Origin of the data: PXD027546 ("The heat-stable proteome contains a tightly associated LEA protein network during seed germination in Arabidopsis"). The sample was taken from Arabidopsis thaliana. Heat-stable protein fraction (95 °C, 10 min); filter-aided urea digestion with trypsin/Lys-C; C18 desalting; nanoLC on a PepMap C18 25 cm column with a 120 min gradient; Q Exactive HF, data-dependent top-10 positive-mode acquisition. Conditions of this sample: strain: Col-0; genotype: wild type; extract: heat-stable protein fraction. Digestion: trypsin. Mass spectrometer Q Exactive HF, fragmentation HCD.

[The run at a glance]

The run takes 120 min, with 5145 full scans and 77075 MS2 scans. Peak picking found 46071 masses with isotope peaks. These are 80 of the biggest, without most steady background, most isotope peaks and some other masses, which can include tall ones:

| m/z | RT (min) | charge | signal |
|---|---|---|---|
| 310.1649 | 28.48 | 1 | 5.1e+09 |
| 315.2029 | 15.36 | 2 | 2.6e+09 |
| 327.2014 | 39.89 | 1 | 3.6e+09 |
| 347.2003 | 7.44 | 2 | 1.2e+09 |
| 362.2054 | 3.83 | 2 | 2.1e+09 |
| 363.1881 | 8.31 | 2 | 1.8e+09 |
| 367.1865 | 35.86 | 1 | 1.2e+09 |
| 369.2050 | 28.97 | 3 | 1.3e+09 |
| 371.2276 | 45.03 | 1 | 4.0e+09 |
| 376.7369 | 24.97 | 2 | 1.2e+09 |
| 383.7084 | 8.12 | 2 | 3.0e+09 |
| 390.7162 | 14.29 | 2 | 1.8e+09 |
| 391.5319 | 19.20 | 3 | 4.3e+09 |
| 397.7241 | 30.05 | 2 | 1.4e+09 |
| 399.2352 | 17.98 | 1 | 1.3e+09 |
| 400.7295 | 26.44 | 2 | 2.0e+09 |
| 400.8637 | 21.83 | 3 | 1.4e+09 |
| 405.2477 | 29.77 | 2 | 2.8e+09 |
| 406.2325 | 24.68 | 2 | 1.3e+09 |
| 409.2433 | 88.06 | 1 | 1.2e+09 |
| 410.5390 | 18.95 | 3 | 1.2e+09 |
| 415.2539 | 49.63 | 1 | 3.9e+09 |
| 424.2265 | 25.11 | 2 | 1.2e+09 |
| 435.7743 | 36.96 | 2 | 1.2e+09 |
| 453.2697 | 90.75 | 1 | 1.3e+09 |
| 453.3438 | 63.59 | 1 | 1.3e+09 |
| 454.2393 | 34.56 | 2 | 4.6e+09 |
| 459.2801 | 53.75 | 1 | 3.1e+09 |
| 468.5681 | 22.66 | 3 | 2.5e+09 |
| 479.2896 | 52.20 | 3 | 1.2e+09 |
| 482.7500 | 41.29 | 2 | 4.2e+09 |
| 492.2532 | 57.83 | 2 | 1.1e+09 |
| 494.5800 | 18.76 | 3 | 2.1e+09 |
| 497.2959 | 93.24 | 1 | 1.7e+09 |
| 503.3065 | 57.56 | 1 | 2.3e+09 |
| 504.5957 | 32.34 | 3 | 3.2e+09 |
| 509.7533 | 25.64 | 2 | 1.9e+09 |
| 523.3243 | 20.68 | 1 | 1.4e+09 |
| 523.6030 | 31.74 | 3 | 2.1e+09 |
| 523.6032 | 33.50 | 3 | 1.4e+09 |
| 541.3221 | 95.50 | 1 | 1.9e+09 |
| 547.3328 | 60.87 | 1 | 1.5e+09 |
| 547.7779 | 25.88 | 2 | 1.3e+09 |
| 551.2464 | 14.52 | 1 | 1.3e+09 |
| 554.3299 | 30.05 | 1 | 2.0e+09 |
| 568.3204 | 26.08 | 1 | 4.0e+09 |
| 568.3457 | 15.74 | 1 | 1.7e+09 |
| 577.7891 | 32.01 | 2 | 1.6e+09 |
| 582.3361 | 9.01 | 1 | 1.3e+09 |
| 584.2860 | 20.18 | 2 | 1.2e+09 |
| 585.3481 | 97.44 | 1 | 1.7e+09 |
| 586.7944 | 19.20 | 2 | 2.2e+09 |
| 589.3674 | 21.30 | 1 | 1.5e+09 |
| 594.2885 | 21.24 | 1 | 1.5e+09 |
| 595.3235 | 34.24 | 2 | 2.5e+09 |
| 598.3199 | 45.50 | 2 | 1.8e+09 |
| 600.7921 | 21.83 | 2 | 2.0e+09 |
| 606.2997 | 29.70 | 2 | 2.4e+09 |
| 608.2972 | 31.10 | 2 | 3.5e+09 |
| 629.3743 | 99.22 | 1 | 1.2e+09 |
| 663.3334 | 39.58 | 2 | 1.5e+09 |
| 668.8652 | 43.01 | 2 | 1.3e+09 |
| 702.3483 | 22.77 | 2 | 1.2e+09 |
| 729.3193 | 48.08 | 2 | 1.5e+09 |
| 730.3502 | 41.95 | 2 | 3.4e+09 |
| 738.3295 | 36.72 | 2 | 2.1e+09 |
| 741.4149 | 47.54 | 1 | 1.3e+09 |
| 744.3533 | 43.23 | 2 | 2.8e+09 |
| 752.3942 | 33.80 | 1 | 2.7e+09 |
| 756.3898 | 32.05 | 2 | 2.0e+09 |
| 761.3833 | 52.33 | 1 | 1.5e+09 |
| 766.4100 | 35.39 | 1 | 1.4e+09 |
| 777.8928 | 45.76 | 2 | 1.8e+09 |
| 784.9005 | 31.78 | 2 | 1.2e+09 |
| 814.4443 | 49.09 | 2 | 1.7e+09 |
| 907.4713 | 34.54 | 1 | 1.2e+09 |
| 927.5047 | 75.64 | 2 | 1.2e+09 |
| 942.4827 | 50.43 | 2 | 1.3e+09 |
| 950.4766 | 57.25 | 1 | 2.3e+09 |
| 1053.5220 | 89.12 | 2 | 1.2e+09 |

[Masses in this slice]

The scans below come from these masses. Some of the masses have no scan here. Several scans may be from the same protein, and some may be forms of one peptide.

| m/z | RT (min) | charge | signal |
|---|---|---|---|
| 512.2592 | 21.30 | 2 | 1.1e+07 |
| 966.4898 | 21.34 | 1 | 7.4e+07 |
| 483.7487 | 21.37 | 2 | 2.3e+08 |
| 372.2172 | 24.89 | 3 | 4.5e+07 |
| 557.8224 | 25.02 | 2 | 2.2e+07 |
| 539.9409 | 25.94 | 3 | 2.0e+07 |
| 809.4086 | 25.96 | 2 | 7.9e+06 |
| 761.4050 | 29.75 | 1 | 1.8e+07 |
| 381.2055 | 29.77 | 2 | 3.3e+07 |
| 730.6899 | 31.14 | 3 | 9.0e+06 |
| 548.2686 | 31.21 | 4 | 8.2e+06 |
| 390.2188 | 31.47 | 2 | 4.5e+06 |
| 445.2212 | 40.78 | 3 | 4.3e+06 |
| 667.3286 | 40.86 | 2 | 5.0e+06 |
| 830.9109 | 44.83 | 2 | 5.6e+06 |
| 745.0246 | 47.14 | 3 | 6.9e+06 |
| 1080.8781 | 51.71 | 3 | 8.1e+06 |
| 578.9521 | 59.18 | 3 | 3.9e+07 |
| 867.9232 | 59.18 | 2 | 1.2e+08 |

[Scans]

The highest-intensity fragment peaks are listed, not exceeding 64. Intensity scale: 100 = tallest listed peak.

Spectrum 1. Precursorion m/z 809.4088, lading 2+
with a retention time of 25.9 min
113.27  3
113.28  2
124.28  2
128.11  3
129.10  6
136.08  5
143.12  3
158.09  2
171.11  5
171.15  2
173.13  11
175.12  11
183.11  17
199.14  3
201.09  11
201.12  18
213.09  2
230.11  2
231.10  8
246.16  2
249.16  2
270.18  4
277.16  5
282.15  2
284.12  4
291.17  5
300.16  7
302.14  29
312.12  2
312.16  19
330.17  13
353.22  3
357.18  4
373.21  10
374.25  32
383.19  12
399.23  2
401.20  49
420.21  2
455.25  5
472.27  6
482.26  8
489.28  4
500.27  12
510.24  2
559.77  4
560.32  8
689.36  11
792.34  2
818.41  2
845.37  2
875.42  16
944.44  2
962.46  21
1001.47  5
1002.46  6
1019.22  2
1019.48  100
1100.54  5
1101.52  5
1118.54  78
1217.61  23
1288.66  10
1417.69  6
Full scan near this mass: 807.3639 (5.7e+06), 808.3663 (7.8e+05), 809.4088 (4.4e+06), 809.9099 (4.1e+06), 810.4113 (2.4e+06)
Shortlist:
1) VTEAVVGSGEEADKAR, secure, 99%
Peaks accounted for: y_10 at 1019.48; y_11 at 1118.54; b_4 at 401.20; y_3 at 374.25; int TEA at 302.14; y_12 at 1217.61; y_9 at 962.46; b_3-H2O at 312.16; b_2 at 201.12; b_2-H2O at 183.11; y_8 at 875.42; b_3 at 330.17; b_4-H2O at 383.19; b_5 at 500.27; y_1 at 175.12; int EA at 201.09; a_2 at 173.13; y_6 at 689.36; a_4 at 373.21; y_13 at 1288.66; int TE at 231.10; b_5-H2O at 482.26; y_5 at 560.32; int EAV at 300.16; y_10-NH3 at 1002.46; y_14 at 1417.69; y_11-H2O at 1100.54; y_11-NH3 at 1101.52; int AV at 171.11; y_10-H2O at 1001.47; y_11++ at 559.77; int TEA-H2O at 284.12; int AVV at 270.18; y_4 at 489.28; int AV-CO at 143.12; int VV at 199.14; int VV-CO at 171.15; y_7 at 818.41; int TE-H2O at 213.09; int EAVV at 399.23; y_10++ at 510.24; int EAV-H2O at 282.15; y_1-NH3 at 158.09; y_2 at 246.16; y_9-H2O at 944.44

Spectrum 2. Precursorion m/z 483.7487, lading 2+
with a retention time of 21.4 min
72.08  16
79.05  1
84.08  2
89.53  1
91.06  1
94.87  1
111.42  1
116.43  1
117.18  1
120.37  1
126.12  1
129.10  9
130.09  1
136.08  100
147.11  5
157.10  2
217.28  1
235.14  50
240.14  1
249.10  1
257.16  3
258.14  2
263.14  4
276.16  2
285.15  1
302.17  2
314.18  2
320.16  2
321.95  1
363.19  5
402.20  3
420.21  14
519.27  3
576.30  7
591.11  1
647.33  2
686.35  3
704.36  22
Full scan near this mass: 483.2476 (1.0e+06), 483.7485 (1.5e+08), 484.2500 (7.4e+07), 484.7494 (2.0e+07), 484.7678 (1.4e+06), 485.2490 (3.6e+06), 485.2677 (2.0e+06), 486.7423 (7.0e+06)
Shortlist:
1) YVGAGVGSEK, secure, 99%
Peaks accounted for: imm. Y at 136.08; a_2 at 235.14; y_8 at 704.36; imm. V at 72.08; y_4 at 420.21; y_1-H2O at 129.10; y_6 at 576.30; y_3 at 363.19; y_1 at 147.11; b_2 at 263.14; y_5 at 519.27; y_8-H2O at 686.35; y_4-H2O at 402.20; b_3 at 320.16; y_2 at 276.16; y_2-H2O at 258.14; int VG at 157.10; imm. K-NH3 at 84.08; y_7 at 647.33; int VGAG at 285.15; y_1-NH3 at 130.09

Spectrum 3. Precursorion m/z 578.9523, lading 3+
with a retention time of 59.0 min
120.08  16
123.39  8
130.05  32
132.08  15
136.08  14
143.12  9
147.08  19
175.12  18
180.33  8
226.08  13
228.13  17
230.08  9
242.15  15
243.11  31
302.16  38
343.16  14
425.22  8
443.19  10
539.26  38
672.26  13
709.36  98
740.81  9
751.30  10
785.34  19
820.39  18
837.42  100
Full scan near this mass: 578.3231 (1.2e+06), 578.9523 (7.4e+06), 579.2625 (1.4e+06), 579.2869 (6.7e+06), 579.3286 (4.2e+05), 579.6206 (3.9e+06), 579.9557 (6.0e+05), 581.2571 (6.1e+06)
Shortlist:
1) NQAEDNLLQGLNSYR, secure, 99%
Peaks accounted for: y_7 at 837.42; y_6 at 709.36; y_4 at 539.26; b_2 at 243.11; b_7 at 785.34; y_7-NH3 at 820.39; y_1 at 175.12; int NL at 228.13; int LQ at 242.15; imm. Y at 136.08; int DNL at 343.16; b_6 at 672.26; b_2-NH3 at 226.08; b_4 at 443.19; int DN at 230.08; y_3 at 425.22

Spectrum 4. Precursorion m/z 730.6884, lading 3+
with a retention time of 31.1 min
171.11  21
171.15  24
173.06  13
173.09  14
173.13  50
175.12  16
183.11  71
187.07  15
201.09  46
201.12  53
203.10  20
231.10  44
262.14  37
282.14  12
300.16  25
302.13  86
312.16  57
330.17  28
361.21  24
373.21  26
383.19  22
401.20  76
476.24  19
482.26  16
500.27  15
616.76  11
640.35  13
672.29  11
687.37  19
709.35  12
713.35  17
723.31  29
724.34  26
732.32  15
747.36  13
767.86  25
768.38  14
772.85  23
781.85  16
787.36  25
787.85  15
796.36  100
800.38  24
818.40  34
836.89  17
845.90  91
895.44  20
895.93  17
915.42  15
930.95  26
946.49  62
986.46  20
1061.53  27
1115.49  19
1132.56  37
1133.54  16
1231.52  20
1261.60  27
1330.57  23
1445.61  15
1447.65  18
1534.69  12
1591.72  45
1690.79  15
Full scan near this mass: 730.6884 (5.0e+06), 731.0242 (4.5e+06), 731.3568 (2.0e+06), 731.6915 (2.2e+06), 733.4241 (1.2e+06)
Relative to scan 1, this peptide measures about 572.24 Da heavier. Recurring here: that scan's b_2, b_3, b_4 and b_5. Moved by the same mass: scan 1's y_1 to 747.36 (y_6 here), y_2 to 818.40 (y_7 here), y_3 to 946.49 (y_8 here), y_4 to 1061.53 (y_9 here), y_5 to 1132.56 (y_10 here).
Shortlist:
1) VTEAVVGSGEEADKARDDVDK, secure, 99%
Peaks accounted for: y_15++ at 796.36; y_16++ at 845.90; int TEA at 302.13; b_4 at 401.20; b_2-H2O at 183.11; y_8 at 946.49; b_3-H2O at 312.16; b_2 at 201.12; a_2 at 173.13; int EA at 201.09; y_15 at 1591.72; int TE at 231.10; y_2 at 262.14; y_10 at 1132.56; y_7 at 818.40; b_3 at 330.17; y_9 at 1061.53; y_11 at 1261.60; a_4 at 373.21; y_13++ at 724.34; y_18++ at 930.95; y_14++ at 767.86; y_15-H2O++ at 787.36; int EAV at 300.16; y_3 at 361.21; y_7-H2O at 800.38; b_4-H2O at 383.19; int AV at 171.11; int TE-CO at 203.10; y_17++ at 895.44; y_19-H2O++ at 986.46; y_4 at 476.24; y_13 at 1447.65; b_15-H2O++ at 713.35; y_16-H2O++ at 836.89; b_5-H2O at 482.26; b_5 at 500.27; int GE at 187.07; y_16 at 1690.79; y_15-NH3++ at 787.85; b_18++ at 915.42; int EA-CO at 173.09; y_6 at 747.36; y_14 at 1534.69; int EAV-H2O at 282.14

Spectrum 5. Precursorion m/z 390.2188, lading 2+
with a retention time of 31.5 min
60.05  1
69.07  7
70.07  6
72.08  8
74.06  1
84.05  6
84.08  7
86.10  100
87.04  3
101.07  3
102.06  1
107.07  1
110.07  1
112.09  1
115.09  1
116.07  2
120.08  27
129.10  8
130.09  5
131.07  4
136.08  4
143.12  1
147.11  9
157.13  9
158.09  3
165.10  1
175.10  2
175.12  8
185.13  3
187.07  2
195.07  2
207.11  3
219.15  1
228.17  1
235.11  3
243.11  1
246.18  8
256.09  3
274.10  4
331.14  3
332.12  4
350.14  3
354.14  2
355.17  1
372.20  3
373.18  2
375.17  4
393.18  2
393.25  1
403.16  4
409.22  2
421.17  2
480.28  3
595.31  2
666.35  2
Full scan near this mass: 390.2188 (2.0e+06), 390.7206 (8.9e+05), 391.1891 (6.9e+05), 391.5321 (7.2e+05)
Shortlist:
1) IADSFVK, secure, 99%
Peaks accounted for: imm. L/I at 86.10; imm. F at 120.08; a_2 at 157.13; y_1 at 147.11; y_2 at 246.18; y_1-H2O at 129.10; imm. V at 72.08; imm. K-NH3 at 84.08; y_1-NH3 at 130.09; int DSF-H2O at 332.12; int ADS at 274.10; b_2 at 185.13; int SF-CO at 207.11; int SF at 235.11; y_4 at 480.28; int DSF at 350.14; int ADS-H2O at 256.09; y_6 at 666.35; int AD at 187.07; y_5 at 595.31; y_3 at 393.25; y_2-H2O at 228.17; imm. S at 60.05

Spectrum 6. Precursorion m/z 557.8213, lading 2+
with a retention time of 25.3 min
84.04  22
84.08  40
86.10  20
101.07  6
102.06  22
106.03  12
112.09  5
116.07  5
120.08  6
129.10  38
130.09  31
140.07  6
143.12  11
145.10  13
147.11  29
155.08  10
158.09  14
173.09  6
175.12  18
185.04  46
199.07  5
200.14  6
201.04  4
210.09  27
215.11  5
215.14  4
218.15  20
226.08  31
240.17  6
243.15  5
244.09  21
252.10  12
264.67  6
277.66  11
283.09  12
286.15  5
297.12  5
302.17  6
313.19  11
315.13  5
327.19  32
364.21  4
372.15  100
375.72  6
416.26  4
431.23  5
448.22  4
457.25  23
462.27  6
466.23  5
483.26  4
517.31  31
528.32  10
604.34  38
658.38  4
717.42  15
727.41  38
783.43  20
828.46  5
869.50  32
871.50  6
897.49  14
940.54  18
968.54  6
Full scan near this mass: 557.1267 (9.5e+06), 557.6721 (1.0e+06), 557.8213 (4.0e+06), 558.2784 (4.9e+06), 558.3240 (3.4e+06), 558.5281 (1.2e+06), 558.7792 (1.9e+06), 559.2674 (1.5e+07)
Shortlist:
1) TAQRVPPFAK, secure, 99%
Peaks accounted for: imm. K-NH3 at 84.08; y_1-H2O at 129.10; a_8 at 869.50; b_6++ at 327.19; y_1-NH3 at 130.09; y_1 at 147.11; b_4 at 457.25; imm. Q-NH3 at 84.04; y_2 at 218.15; a_9 at 940.54; b_8 at 897.49; a_2 at 145.10; b_2-H2O at 155.08; b_9 at 968.54; y_4 at 462.27; b_7++ at 375.72; imm. F at 120.08; b_2 at 173.09; y_2-H2O at 200.14; imm. Q at 101.07; imm. R-NH3 at 112.09

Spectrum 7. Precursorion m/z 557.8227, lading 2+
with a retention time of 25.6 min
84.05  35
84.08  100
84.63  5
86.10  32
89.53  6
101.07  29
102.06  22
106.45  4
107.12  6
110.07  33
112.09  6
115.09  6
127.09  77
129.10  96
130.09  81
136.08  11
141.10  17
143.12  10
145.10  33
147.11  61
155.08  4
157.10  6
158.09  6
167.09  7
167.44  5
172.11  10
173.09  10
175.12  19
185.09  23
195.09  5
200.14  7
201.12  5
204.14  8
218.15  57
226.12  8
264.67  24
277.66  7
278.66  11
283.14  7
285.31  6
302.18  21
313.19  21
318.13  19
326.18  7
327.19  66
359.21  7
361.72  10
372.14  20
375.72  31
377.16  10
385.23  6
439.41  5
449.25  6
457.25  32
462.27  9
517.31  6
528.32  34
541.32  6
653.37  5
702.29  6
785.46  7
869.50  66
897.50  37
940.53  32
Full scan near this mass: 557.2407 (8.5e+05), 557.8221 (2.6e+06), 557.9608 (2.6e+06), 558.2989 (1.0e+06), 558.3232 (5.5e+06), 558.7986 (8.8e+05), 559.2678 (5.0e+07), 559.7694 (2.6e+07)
The same precursor as scan 6 and at about the same time. The peaks in common include scan 6's b_2, b_4, b_6++, b_7++, b_8, y_1, y_2 and y_4.
Shortlist:
1) TAQRVPPFAK, secure, 99%
Peaks accounted for: imm. K-NH3 at 84.08; y_1-H2O at 129.10; y_1-NH3 at 130.09; a_8 at 869.50; b_6++ at 327.19; y_1 at 147.11; y_2 at 218.15; b_8 at 897.50; imm. Q-NH3 at 84.05; a_2 at 145.10; b_4 at 457.25; b_7++ at 375.72; imm. Q at 101.07; b_5++ at 278.66; b_2 at 173.09; y_4 at 462.27; b_3-H2O at 283.14; y_2-H2O at 200.14; b_8++ at 449.25; imm. R-NH3 at 112.09; y_2-NH3 at 201.12; b_6 at 653.37; b_2-H2O at 155.08

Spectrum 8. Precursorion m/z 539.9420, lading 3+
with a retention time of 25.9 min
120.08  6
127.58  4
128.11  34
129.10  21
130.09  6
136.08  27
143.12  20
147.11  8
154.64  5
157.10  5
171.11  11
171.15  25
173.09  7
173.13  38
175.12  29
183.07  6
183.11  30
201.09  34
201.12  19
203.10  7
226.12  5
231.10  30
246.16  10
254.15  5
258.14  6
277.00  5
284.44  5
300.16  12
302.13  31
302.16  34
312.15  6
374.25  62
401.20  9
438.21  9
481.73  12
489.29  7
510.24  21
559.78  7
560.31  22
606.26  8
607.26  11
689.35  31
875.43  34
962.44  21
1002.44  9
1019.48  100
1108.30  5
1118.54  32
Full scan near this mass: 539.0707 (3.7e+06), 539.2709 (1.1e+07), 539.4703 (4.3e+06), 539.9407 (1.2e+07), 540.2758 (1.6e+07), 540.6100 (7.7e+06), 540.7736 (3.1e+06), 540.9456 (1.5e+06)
Same neutral mass as scan 1, in a different charge state and at about the same time. Recurring here: scan 1's y_5, y_6, y_8, y_9, y_10, y_10++, y_11 and y_11++.
Shortlist:
1) VTEAVVGSGEEADKAR, secure, 99%
Peaks accounted for: y_10 at 1019.48; y_3 at 374.25; a_2 at 173.13; y_8 at 875.43; int EA at 201.09; y_11 at 1118.54; y_6 at 689.35; int TEA at 302.13; int TE at 231.10; b_2-H2O at 183.11; y_1 at 175.12; y_5 at 560.31; y_10++ at 510.24; int VG-CO at 129.10; y_9 at 962.44; int AV-CO at 143.12; b_2 at 201.12; y_9++ at 481.73; int EAV at 300.16; int AV at 171.11; y_2 at 246.16; b_4 at 401.20; y_8++ at 438.21; y_10-NH3 at 1002.44; y_11++ at 559.78; int EA-CO at 173.09; int TE-CO at 203.10; y_4 at 489.29; b_3-H2O at 312.15; int EA-H2O at 183.07; int VG at 157.10

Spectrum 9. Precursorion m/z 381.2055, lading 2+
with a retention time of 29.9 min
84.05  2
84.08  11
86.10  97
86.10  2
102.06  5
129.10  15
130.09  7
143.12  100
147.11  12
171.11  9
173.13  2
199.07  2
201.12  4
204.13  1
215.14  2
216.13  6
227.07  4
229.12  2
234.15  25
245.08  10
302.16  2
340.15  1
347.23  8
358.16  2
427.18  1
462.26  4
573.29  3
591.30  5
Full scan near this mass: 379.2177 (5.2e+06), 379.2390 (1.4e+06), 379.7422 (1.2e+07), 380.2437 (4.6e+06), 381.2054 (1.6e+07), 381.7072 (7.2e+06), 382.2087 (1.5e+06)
Shortlist:
1) GLEDLSK, secure, 99%
Peaks accounted for: a_2 at 143.12; imm. L/I at 86.10; y_2 at 234.15; y_1-H2O at 129.10; y_1 at 147.11; imm. K-NH3 at 84.08; int ED at 245.08; b_2 at 171.11; y_3 at 347.23; y_1-NH3 at 130.09; y_2-H2O at 216.13; imm. E at 102.06; y_5 at 591.30; int LS at 201.12; y_4 at 462.26; int ED-H2O at 227.07; y_5-H2O at 573.29; int LED at 358.16; int LS-CO at 173.13; imm. E-H2O at 84.05; int DL at 229.12; int LED-H2O at 340.15

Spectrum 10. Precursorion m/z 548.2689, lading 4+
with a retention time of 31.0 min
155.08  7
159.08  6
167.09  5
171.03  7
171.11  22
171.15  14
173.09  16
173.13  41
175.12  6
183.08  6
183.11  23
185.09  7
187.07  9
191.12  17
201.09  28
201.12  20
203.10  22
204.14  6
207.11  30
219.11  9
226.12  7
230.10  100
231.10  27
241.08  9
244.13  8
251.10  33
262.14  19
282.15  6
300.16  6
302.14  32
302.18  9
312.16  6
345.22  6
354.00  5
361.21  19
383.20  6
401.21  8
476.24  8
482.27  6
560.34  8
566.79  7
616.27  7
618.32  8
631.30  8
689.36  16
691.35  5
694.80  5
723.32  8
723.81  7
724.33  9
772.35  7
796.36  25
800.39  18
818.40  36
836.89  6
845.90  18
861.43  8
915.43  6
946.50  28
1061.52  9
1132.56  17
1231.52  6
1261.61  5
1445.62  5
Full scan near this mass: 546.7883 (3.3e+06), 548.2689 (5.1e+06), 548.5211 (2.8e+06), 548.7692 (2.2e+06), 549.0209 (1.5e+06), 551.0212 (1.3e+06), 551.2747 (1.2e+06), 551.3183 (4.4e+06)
The same neutral mass as scan 4, in a different charge state and at about the same time. Shared peaks include that scan's y_7, y_8, y_9, y_10, y_11, y_13++, y_15++ and y_16++.
Shortlist:
1) VTEAVVGSGEEADKARDDVDK, secure, 99%
Peaks accounted for: a_2 at 173.13; y_7 at 818.40; int TEA at 302.14; y_8 at 946.50; y_15++ at 796.36; b_2-H2O at 183.11; b_2 at 201.12; y_2 at 262.14; y_3 at 361.21; y_16++ at 845.90; b_16++ at 800.39; y_10 at 1132.56; y_9 at 1061.52; y_13++ at 724.33; b_4 at 401.21; y_11++ at 631.30; y_4 at 476.24; y_2-H2O at 244.13; y_10++ at 566.79; b_5-H2O at 482.27; b_18++ at 915.43; b_4-H2O at 383.20; y_16-H2O++ at 836.89; int EAV at 300.16; b_3-H2O at 312.16; int EAV-H2O at 282.15; y_11 at 1261.61

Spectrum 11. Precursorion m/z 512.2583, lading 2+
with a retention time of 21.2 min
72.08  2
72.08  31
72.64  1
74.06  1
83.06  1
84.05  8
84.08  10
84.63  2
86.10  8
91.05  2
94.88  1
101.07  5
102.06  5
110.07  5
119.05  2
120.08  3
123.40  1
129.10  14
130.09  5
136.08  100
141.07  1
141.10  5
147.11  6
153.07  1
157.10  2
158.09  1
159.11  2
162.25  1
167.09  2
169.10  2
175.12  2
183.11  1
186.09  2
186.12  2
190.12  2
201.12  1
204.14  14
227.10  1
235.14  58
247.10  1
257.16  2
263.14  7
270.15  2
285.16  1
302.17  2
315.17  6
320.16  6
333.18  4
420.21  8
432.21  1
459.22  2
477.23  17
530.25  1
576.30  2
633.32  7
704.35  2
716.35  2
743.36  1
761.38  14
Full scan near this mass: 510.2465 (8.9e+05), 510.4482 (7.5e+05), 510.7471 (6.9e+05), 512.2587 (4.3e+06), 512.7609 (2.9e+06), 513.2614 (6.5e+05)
Against scan 2, this peptide measures about 57.02 Da heavier. The peaks in common include that scan's b_2, b_3 and y_1. Shifted by that mass: scan 2's y_2 to 333.18, y_3 to 420.21, y_4 to 477.23, y_5 to 576.30, y_6 to 633.32.
Shortlist:
1) YVGAGVGSE[Carbamidomethyl]K, favoured, 75%
Peaks accounted for: imm. Y at 136.08; a_2 at 235.14; imm. V at 72.08; y_4 at 477.23; y_8 at 761.38; y_1-H2O at 129.10; imm. K-NH3 at 84.08; y_3 at 420.21; b_2 at 263.14; y_6 at 633.32; b_3 at 320.16; y_1 at 147.11; y_2-H2O at 315.17; y_1-NH3 at 130.09; y_2 at 333.18; int VG at 157.10; int GAG at 186.09; y_5 at 576.30; y_4-H2O at 459.22; y_7 at 704.35; int VGAG at 285.16; y_8-H2O at 743.36

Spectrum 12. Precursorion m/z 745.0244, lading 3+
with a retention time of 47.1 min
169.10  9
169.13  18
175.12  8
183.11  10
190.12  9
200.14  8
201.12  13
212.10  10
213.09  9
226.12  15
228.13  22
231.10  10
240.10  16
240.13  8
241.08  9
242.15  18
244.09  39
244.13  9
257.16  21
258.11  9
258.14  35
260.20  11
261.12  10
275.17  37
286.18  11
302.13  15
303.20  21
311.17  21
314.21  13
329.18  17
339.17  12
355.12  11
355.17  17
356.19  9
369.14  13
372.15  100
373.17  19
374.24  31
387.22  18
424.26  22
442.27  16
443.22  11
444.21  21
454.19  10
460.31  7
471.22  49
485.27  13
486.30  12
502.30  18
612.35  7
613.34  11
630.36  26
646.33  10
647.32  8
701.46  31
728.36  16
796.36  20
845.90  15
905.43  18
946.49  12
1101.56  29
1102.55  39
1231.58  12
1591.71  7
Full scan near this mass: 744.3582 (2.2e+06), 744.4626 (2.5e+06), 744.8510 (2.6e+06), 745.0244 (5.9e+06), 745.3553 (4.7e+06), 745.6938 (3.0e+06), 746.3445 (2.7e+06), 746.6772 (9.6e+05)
Shortlist:
1) [Carbamyl]-VTEAVVGSGEEADKARDDVDK, outside chance, 25%
Peaks accounted for: b_4 at 444.21; y_15++ at 796.36; b_3 at 373.17; b_3-H2O at 355.17; y_16++ at 845.90; b_2-H2O at 226.12; y_8 at 946.49; b_2 at 244.13; y_15 at 1591.71

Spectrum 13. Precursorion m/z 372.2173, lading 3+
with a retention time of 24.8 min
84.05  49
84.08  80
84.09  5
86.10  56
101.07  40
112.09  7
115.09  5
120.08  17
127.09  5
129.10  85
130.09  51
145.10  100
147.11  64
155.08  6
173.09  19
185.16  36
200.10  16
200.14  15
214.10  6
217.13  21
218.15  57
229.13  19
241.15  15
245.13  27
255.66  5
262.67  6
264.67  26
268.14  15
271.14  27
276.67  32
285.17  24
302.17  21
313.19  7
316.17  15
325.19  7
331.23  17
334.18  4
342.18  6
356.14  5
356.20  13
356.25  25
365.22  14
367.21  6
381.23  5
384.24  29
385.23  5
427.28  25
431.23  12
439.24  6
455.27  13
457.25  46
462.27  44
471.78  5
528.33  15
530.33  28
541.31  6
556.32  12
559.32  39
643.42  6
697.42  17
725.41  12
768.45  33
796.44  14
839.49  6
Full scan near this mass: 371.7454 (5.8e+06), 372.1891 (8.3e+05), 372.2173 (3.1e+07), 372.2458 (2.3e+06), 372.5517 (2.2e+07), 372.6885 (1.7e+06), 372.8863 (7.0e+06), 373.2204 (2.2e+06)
The same neutral mass as scan 7, in a different charge state. The peaks in common include scan 7's b_2, b_4, y_1, y_2 and y_4.
Shortlist:
1) TAQRVPPFAK, secure, 99%
Peaks accounted for: a_2 at 145.10; y_1-H2O at 129.10; imm. K-NH3 at 84.08; y_1 at 147.11; y_2 at 218.15; y_1-NH3 at 130.09; imm. Q-NH3 at 84.05; b_4 at 457.25; y_4 at 462.27; imm. Q at 101.07; y_5 at 559.32; int QRV at 384.24; b_2 at 173.09; b_4++ at 229.13; imm. F at 120.08; y_2-H2O at 200.14; a_5 at 528.33; int PFA at 316.17; y_3 at 365.22; int AQR at 356.20; int AQRV at 455.27; b_5 at 556.32; imm. R-NH3 at 112.09; b_2-H2O at 155.08; b_7-NH3++ at 367.21; int PPF at 342.18; b_4-H2O at 439.24; y_8++ at 471.78

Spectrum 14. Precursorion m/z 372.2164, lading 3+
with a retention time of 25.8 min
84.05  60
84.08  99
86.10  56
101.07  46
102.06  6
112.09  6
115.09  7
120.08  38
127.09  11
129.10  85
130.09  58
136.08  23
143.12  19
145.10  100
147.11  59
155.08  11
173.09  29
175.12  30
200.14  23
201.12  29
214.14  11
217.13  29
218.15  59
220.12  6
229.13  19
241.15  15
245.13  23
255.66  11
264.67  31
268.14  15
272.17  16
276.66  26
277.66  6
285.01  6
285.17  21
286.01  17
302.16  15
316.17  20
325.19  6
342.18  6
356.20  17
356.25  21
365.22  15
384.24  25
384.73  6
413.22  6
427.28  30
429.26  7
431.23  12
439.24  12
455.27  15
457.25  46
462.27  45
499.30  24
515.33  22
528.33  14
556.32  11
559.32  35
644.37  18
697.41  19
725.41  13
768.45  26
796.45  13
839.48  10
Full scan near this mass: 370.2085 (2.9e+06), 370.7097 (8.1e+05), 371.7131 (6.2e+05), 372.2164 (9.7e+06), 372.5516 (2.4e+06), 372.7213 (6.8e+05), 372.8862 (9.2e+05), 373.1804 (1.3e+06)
The same neutral mass as scan 6, at another charge. Recurring here: that scan's b_2, b_4, y_1, y_2 and y_4.
Shortlist:
1) TAQRVPPFAK, secure, 99%
Peaks accounted for: a_2 at 145.10; imm. K-NH3 at 84.08; y_1-H2O at 129.10; imm. Q-NH3 at 84.05; y_2 at 218.15; y_1 at 147.11; y_1-NH3 at 130.09; imm. Q at 101.07; b_4 at 457.25; y_4 at 462.27; imm. F at 120.08; y_5 at 559.32; b_2 at 173.09; y_2-NH3 at 201.12; int QRV at 384.24; y_2-H2O at 200.14; int PFA at 316.17; b_4++ at 229.13; int AQR at 356.20; y_7+++ at 272.17; int AQRV at 455.27; y_3 at 365.22; a_5 at 528.33; b_4-H2O at 439.24; b_2-H2O at 155.08; b_5 at 556.32; a_4 at 429.26; imm. R-NH3 at 112.09; int PPF at 342.18; b_4-H2O++ at 220.12; int PPFA at 413.22

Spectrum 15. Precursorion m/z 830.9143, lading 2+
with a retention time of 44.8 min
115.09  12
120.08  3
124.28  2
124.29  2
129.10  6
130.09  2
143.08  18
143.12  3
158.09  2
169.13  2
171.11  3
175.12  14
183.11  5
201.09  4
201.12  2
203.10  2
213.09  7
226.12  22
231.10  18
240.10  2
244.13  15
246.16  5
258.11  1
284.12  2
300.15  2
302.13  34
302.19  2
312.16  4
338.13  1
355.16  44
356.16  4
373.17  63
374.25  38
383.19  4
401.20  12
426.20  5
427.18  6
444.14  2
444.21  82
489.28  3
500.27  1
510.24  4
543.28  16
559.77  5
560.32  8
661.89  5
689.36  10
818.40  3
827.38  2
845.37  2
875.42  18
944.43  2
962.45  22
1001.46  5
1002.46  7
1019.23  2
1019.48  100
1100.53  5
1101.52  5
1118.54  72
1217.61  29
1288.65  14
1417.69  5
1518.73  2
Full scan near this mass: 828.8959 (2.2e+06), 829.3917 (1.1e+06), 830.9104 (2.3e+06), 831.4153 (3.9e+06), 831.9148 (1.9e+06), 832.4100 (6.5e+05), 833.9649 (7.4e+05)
Against scan 8, the neutral mass is about 43.01 Da heavier. The peaks in common include scan 8's y_5, y_6, y_8, y_9, y_10, y_10++, y_11 and y_11++. Moved by the same mass: scan 8's b_2 to 244.13, b_4 to 444.21.
Shortlist:
1) [Carbamyl]-VTEAVVGSGEEADKAR, probable, 90%
Peaks accounted for: y_10 at 1019.48; b_4 at 444.21; y_11 at 1118.54; b_3 at 373.17; b_3-H2O at 355.16; y_3 at 374.25; int TEA at 302.13; y_12 at 1217.61; b_2-H2O at 226.12; y_9 at 962.45; int TE at 231.10; y_8 at 875.42; b_1 at 143.08; b_5 at 543.28; b_2 at 244.13; y_1 at 175.12; y_13 at 1288.65; int TEAV at 401.20; a_1 at 115.09; y_6 at 689.36; y_5 at 560.32; y_10-NH3 at 1002.46; int TE-H2O at 213.09; b_4-H2O at 426.20; y_10-H2O at 1001.46; y_11-H2O iso1 at 1101.52; y_11++ at 559.77; y_14 at 1417.69; y_2 at 246.16; y_11-H2O at 1100.53; int EA at 201.09; y_10++ at 510.24; int AV-CO at 143.12; y_7 at 818.40; y_4 at 489.28; int AV at 171.11; int TEA-H2O at 284.12; y_1-NH3 at 158.09; int EAV at 300.15; int TE-CO at 203.10; y_15 at 1518.73

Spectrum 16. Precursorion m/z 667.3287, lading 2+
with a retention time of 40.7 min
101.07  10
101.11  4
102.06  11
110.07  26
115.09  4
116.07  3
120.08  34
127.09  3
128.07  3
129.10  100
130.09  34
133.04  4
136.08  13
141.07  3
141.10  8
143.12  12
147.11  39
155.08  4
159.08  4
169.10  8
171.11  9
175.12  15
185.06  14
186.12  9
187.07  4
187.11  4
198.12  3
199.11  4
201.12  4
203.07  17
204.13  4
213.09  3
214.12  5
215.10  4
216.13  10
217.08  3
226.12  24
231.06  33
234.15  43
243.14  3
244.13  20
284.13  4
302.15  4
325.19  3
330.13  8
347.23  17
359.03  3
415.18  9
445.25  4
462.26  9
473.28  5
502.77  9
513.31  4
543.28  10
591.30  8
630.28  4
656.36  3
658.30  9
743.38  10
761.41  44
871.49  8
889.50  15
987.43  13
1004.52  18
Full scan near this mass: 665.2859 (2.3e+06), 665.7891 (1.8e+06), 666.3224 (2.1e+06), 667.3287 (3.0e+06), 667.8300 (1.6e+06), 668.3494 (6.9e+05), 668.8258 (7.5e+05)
Against scan 9, this peptide measures about 572.25 Da heavier. Recurring here: that scan's y_1, y_2, y_3, y_4 and y_5.
Shortlist:
1) DDVDKGLEDLSK, secure, 99%
Peaks accounted for: y_1-H2O at 129.10; y_7 at 761.41; y_2 at 234.15; y_1 at 147.11; y_1-NH3 at 130.09; b_2 at 231.06; int DK at 244.13; y_9 at 1004.52; y_3 at 347.23; a_2 at 203.07; y_8 at 889.50; b_9 at 987.43; int GL-CO at 143.12; imm. E at 102.06; y_2-H2O at 216.13; int KG at 186.12; int GL at 171.11; int GLED at 415.18; y_4 at 462.26; y_9++ at 502.77; y_5 at 591.30; b_3 at 330.13; y_8-H2O at 871.49; int DV at 215.10; int LS at 201.12; b_6 at 630.28; imm. K at 101.11; int DV-CO at 187.11; y_8++ at 445.25; int LE at 243.14

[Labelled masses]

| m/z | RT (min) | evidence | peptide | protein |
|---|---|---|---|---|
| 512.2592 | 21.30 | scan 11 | YVGAGVGSE[Carbamidomethyl]K (uncertain) | Uncharacterized GPI-anchored protein At5g19230-like domain-containing protein (A0A178WIR6), if the peptide is right |
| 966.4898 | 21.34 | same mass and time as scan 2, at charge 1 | YVGAGVGSEK | Uncharacterized GPI-anchored protein At5g19230-like domain-containing protein (A0A178WIR6) |
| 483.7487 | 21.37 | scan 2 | YVGAGVGSEK | Uncharacterized GPI-anchored protein At5g19230-like domain-containing protein (A0A178WIR6) |
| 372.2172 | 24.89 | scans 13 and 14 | TAQRVPPFAK | Uncharacterized GPI-anchored protein At5g19230-like domain-containing protein (A0A178WIR6) |
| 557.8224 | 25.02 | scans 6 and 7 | TAQRVPPFAK | Uncharacterized GPI-anchored protein At5g19230-like domain-containing protein (A0A178WIR6) |
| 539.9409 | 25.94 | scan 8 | VTEAVVGSGEEADKAR | Late embryogenesis abundant protein (LEA) family protein (A0A178UQA5) |
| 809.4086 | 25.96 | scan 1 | VTEAVVGSGEEADKAR | Late embryogenesis abundant protein (LEA) family protein (A0A178UQA5) |
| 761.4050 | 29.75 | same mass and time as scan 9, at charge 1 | GLEDLSK | Late embryogenesis abundant protein (LEA) family protein (A0A178UQA5) |
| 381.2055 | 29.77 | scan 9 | GLEDLSK | Late embryogenesis abundant protein (LEA) family protein (A0A178UQA5) |
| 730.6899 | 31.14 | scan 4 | VTEAVVGSGEEADKARDDVDK | Late embryogenesis abundant protein (LEA) family protein (A0A178UQA5) |
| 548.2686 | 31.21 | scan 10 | VTEAVVGSGEEADKARDDVDK | Late embryogenesis abundant protein (LEA) family protein (A0A178UQA5) |
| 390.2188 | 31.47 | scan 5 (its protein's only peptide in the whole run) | IADSFVK | OEP162 (rests on one peptide) |
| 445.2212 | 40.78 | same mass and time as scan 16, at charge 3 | DDVDKGLEDLSK | Late embryogenesis abundant protein (LEA) family protein (A0A178UQA5) |
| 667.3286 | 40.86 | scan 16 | DDVDKGLEDLSK | Late embryogenesis abundant protein (LEA) family protein (A0A178UQA5) |
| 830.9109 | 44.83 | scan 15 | [Carbamyl]-VTEAVVGSGEEADKAR | Late embryogenesis abundant protein (LEA) family protein (A0A178UQA5) |
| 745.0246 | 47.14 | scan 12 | [Carbamyl]-VTEAVVGSGEEADKARDDVDK (only a guess) | Late embryogenesis abundant protein (LEA) family protein (A0A178UQA5), if the peptide is right |
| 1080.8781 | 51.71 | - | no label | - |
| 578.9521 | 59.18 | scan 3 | NQAEDNLLQGLNSYR | Uncharacterized GPI-anchored protein At5g19230-like domain-containing protein (A0A178WIR6) |
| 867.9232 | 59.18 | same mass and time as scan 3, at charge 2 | NQAEDNLLQGLNSYR | Uncharacterized GPI-anchored protein At5g19230-like domain-containing protein (A0A178WIR6) |

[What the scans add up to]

- Scans 1, 4, 8, 9, 10, 15 and 16: 4 peptides of Late embryogenesis abundant protein (LEA) family protein (AXX17_At5g42430, A0A178UQA5). These scans cover residues 300-327 of its 342 residues. Scan 12 may belong here too.
- Scans 2, 3, 6, 7, 13 and 14: 3 peptides of Uncharacterized GPI-anchored protein At5g19230-like domain-containing protein (AXX17_At1g49350, A0A178WIR6). These scans cover residues 29-53 and 144-153 of its 200 residues. Scan 11 may belong here too.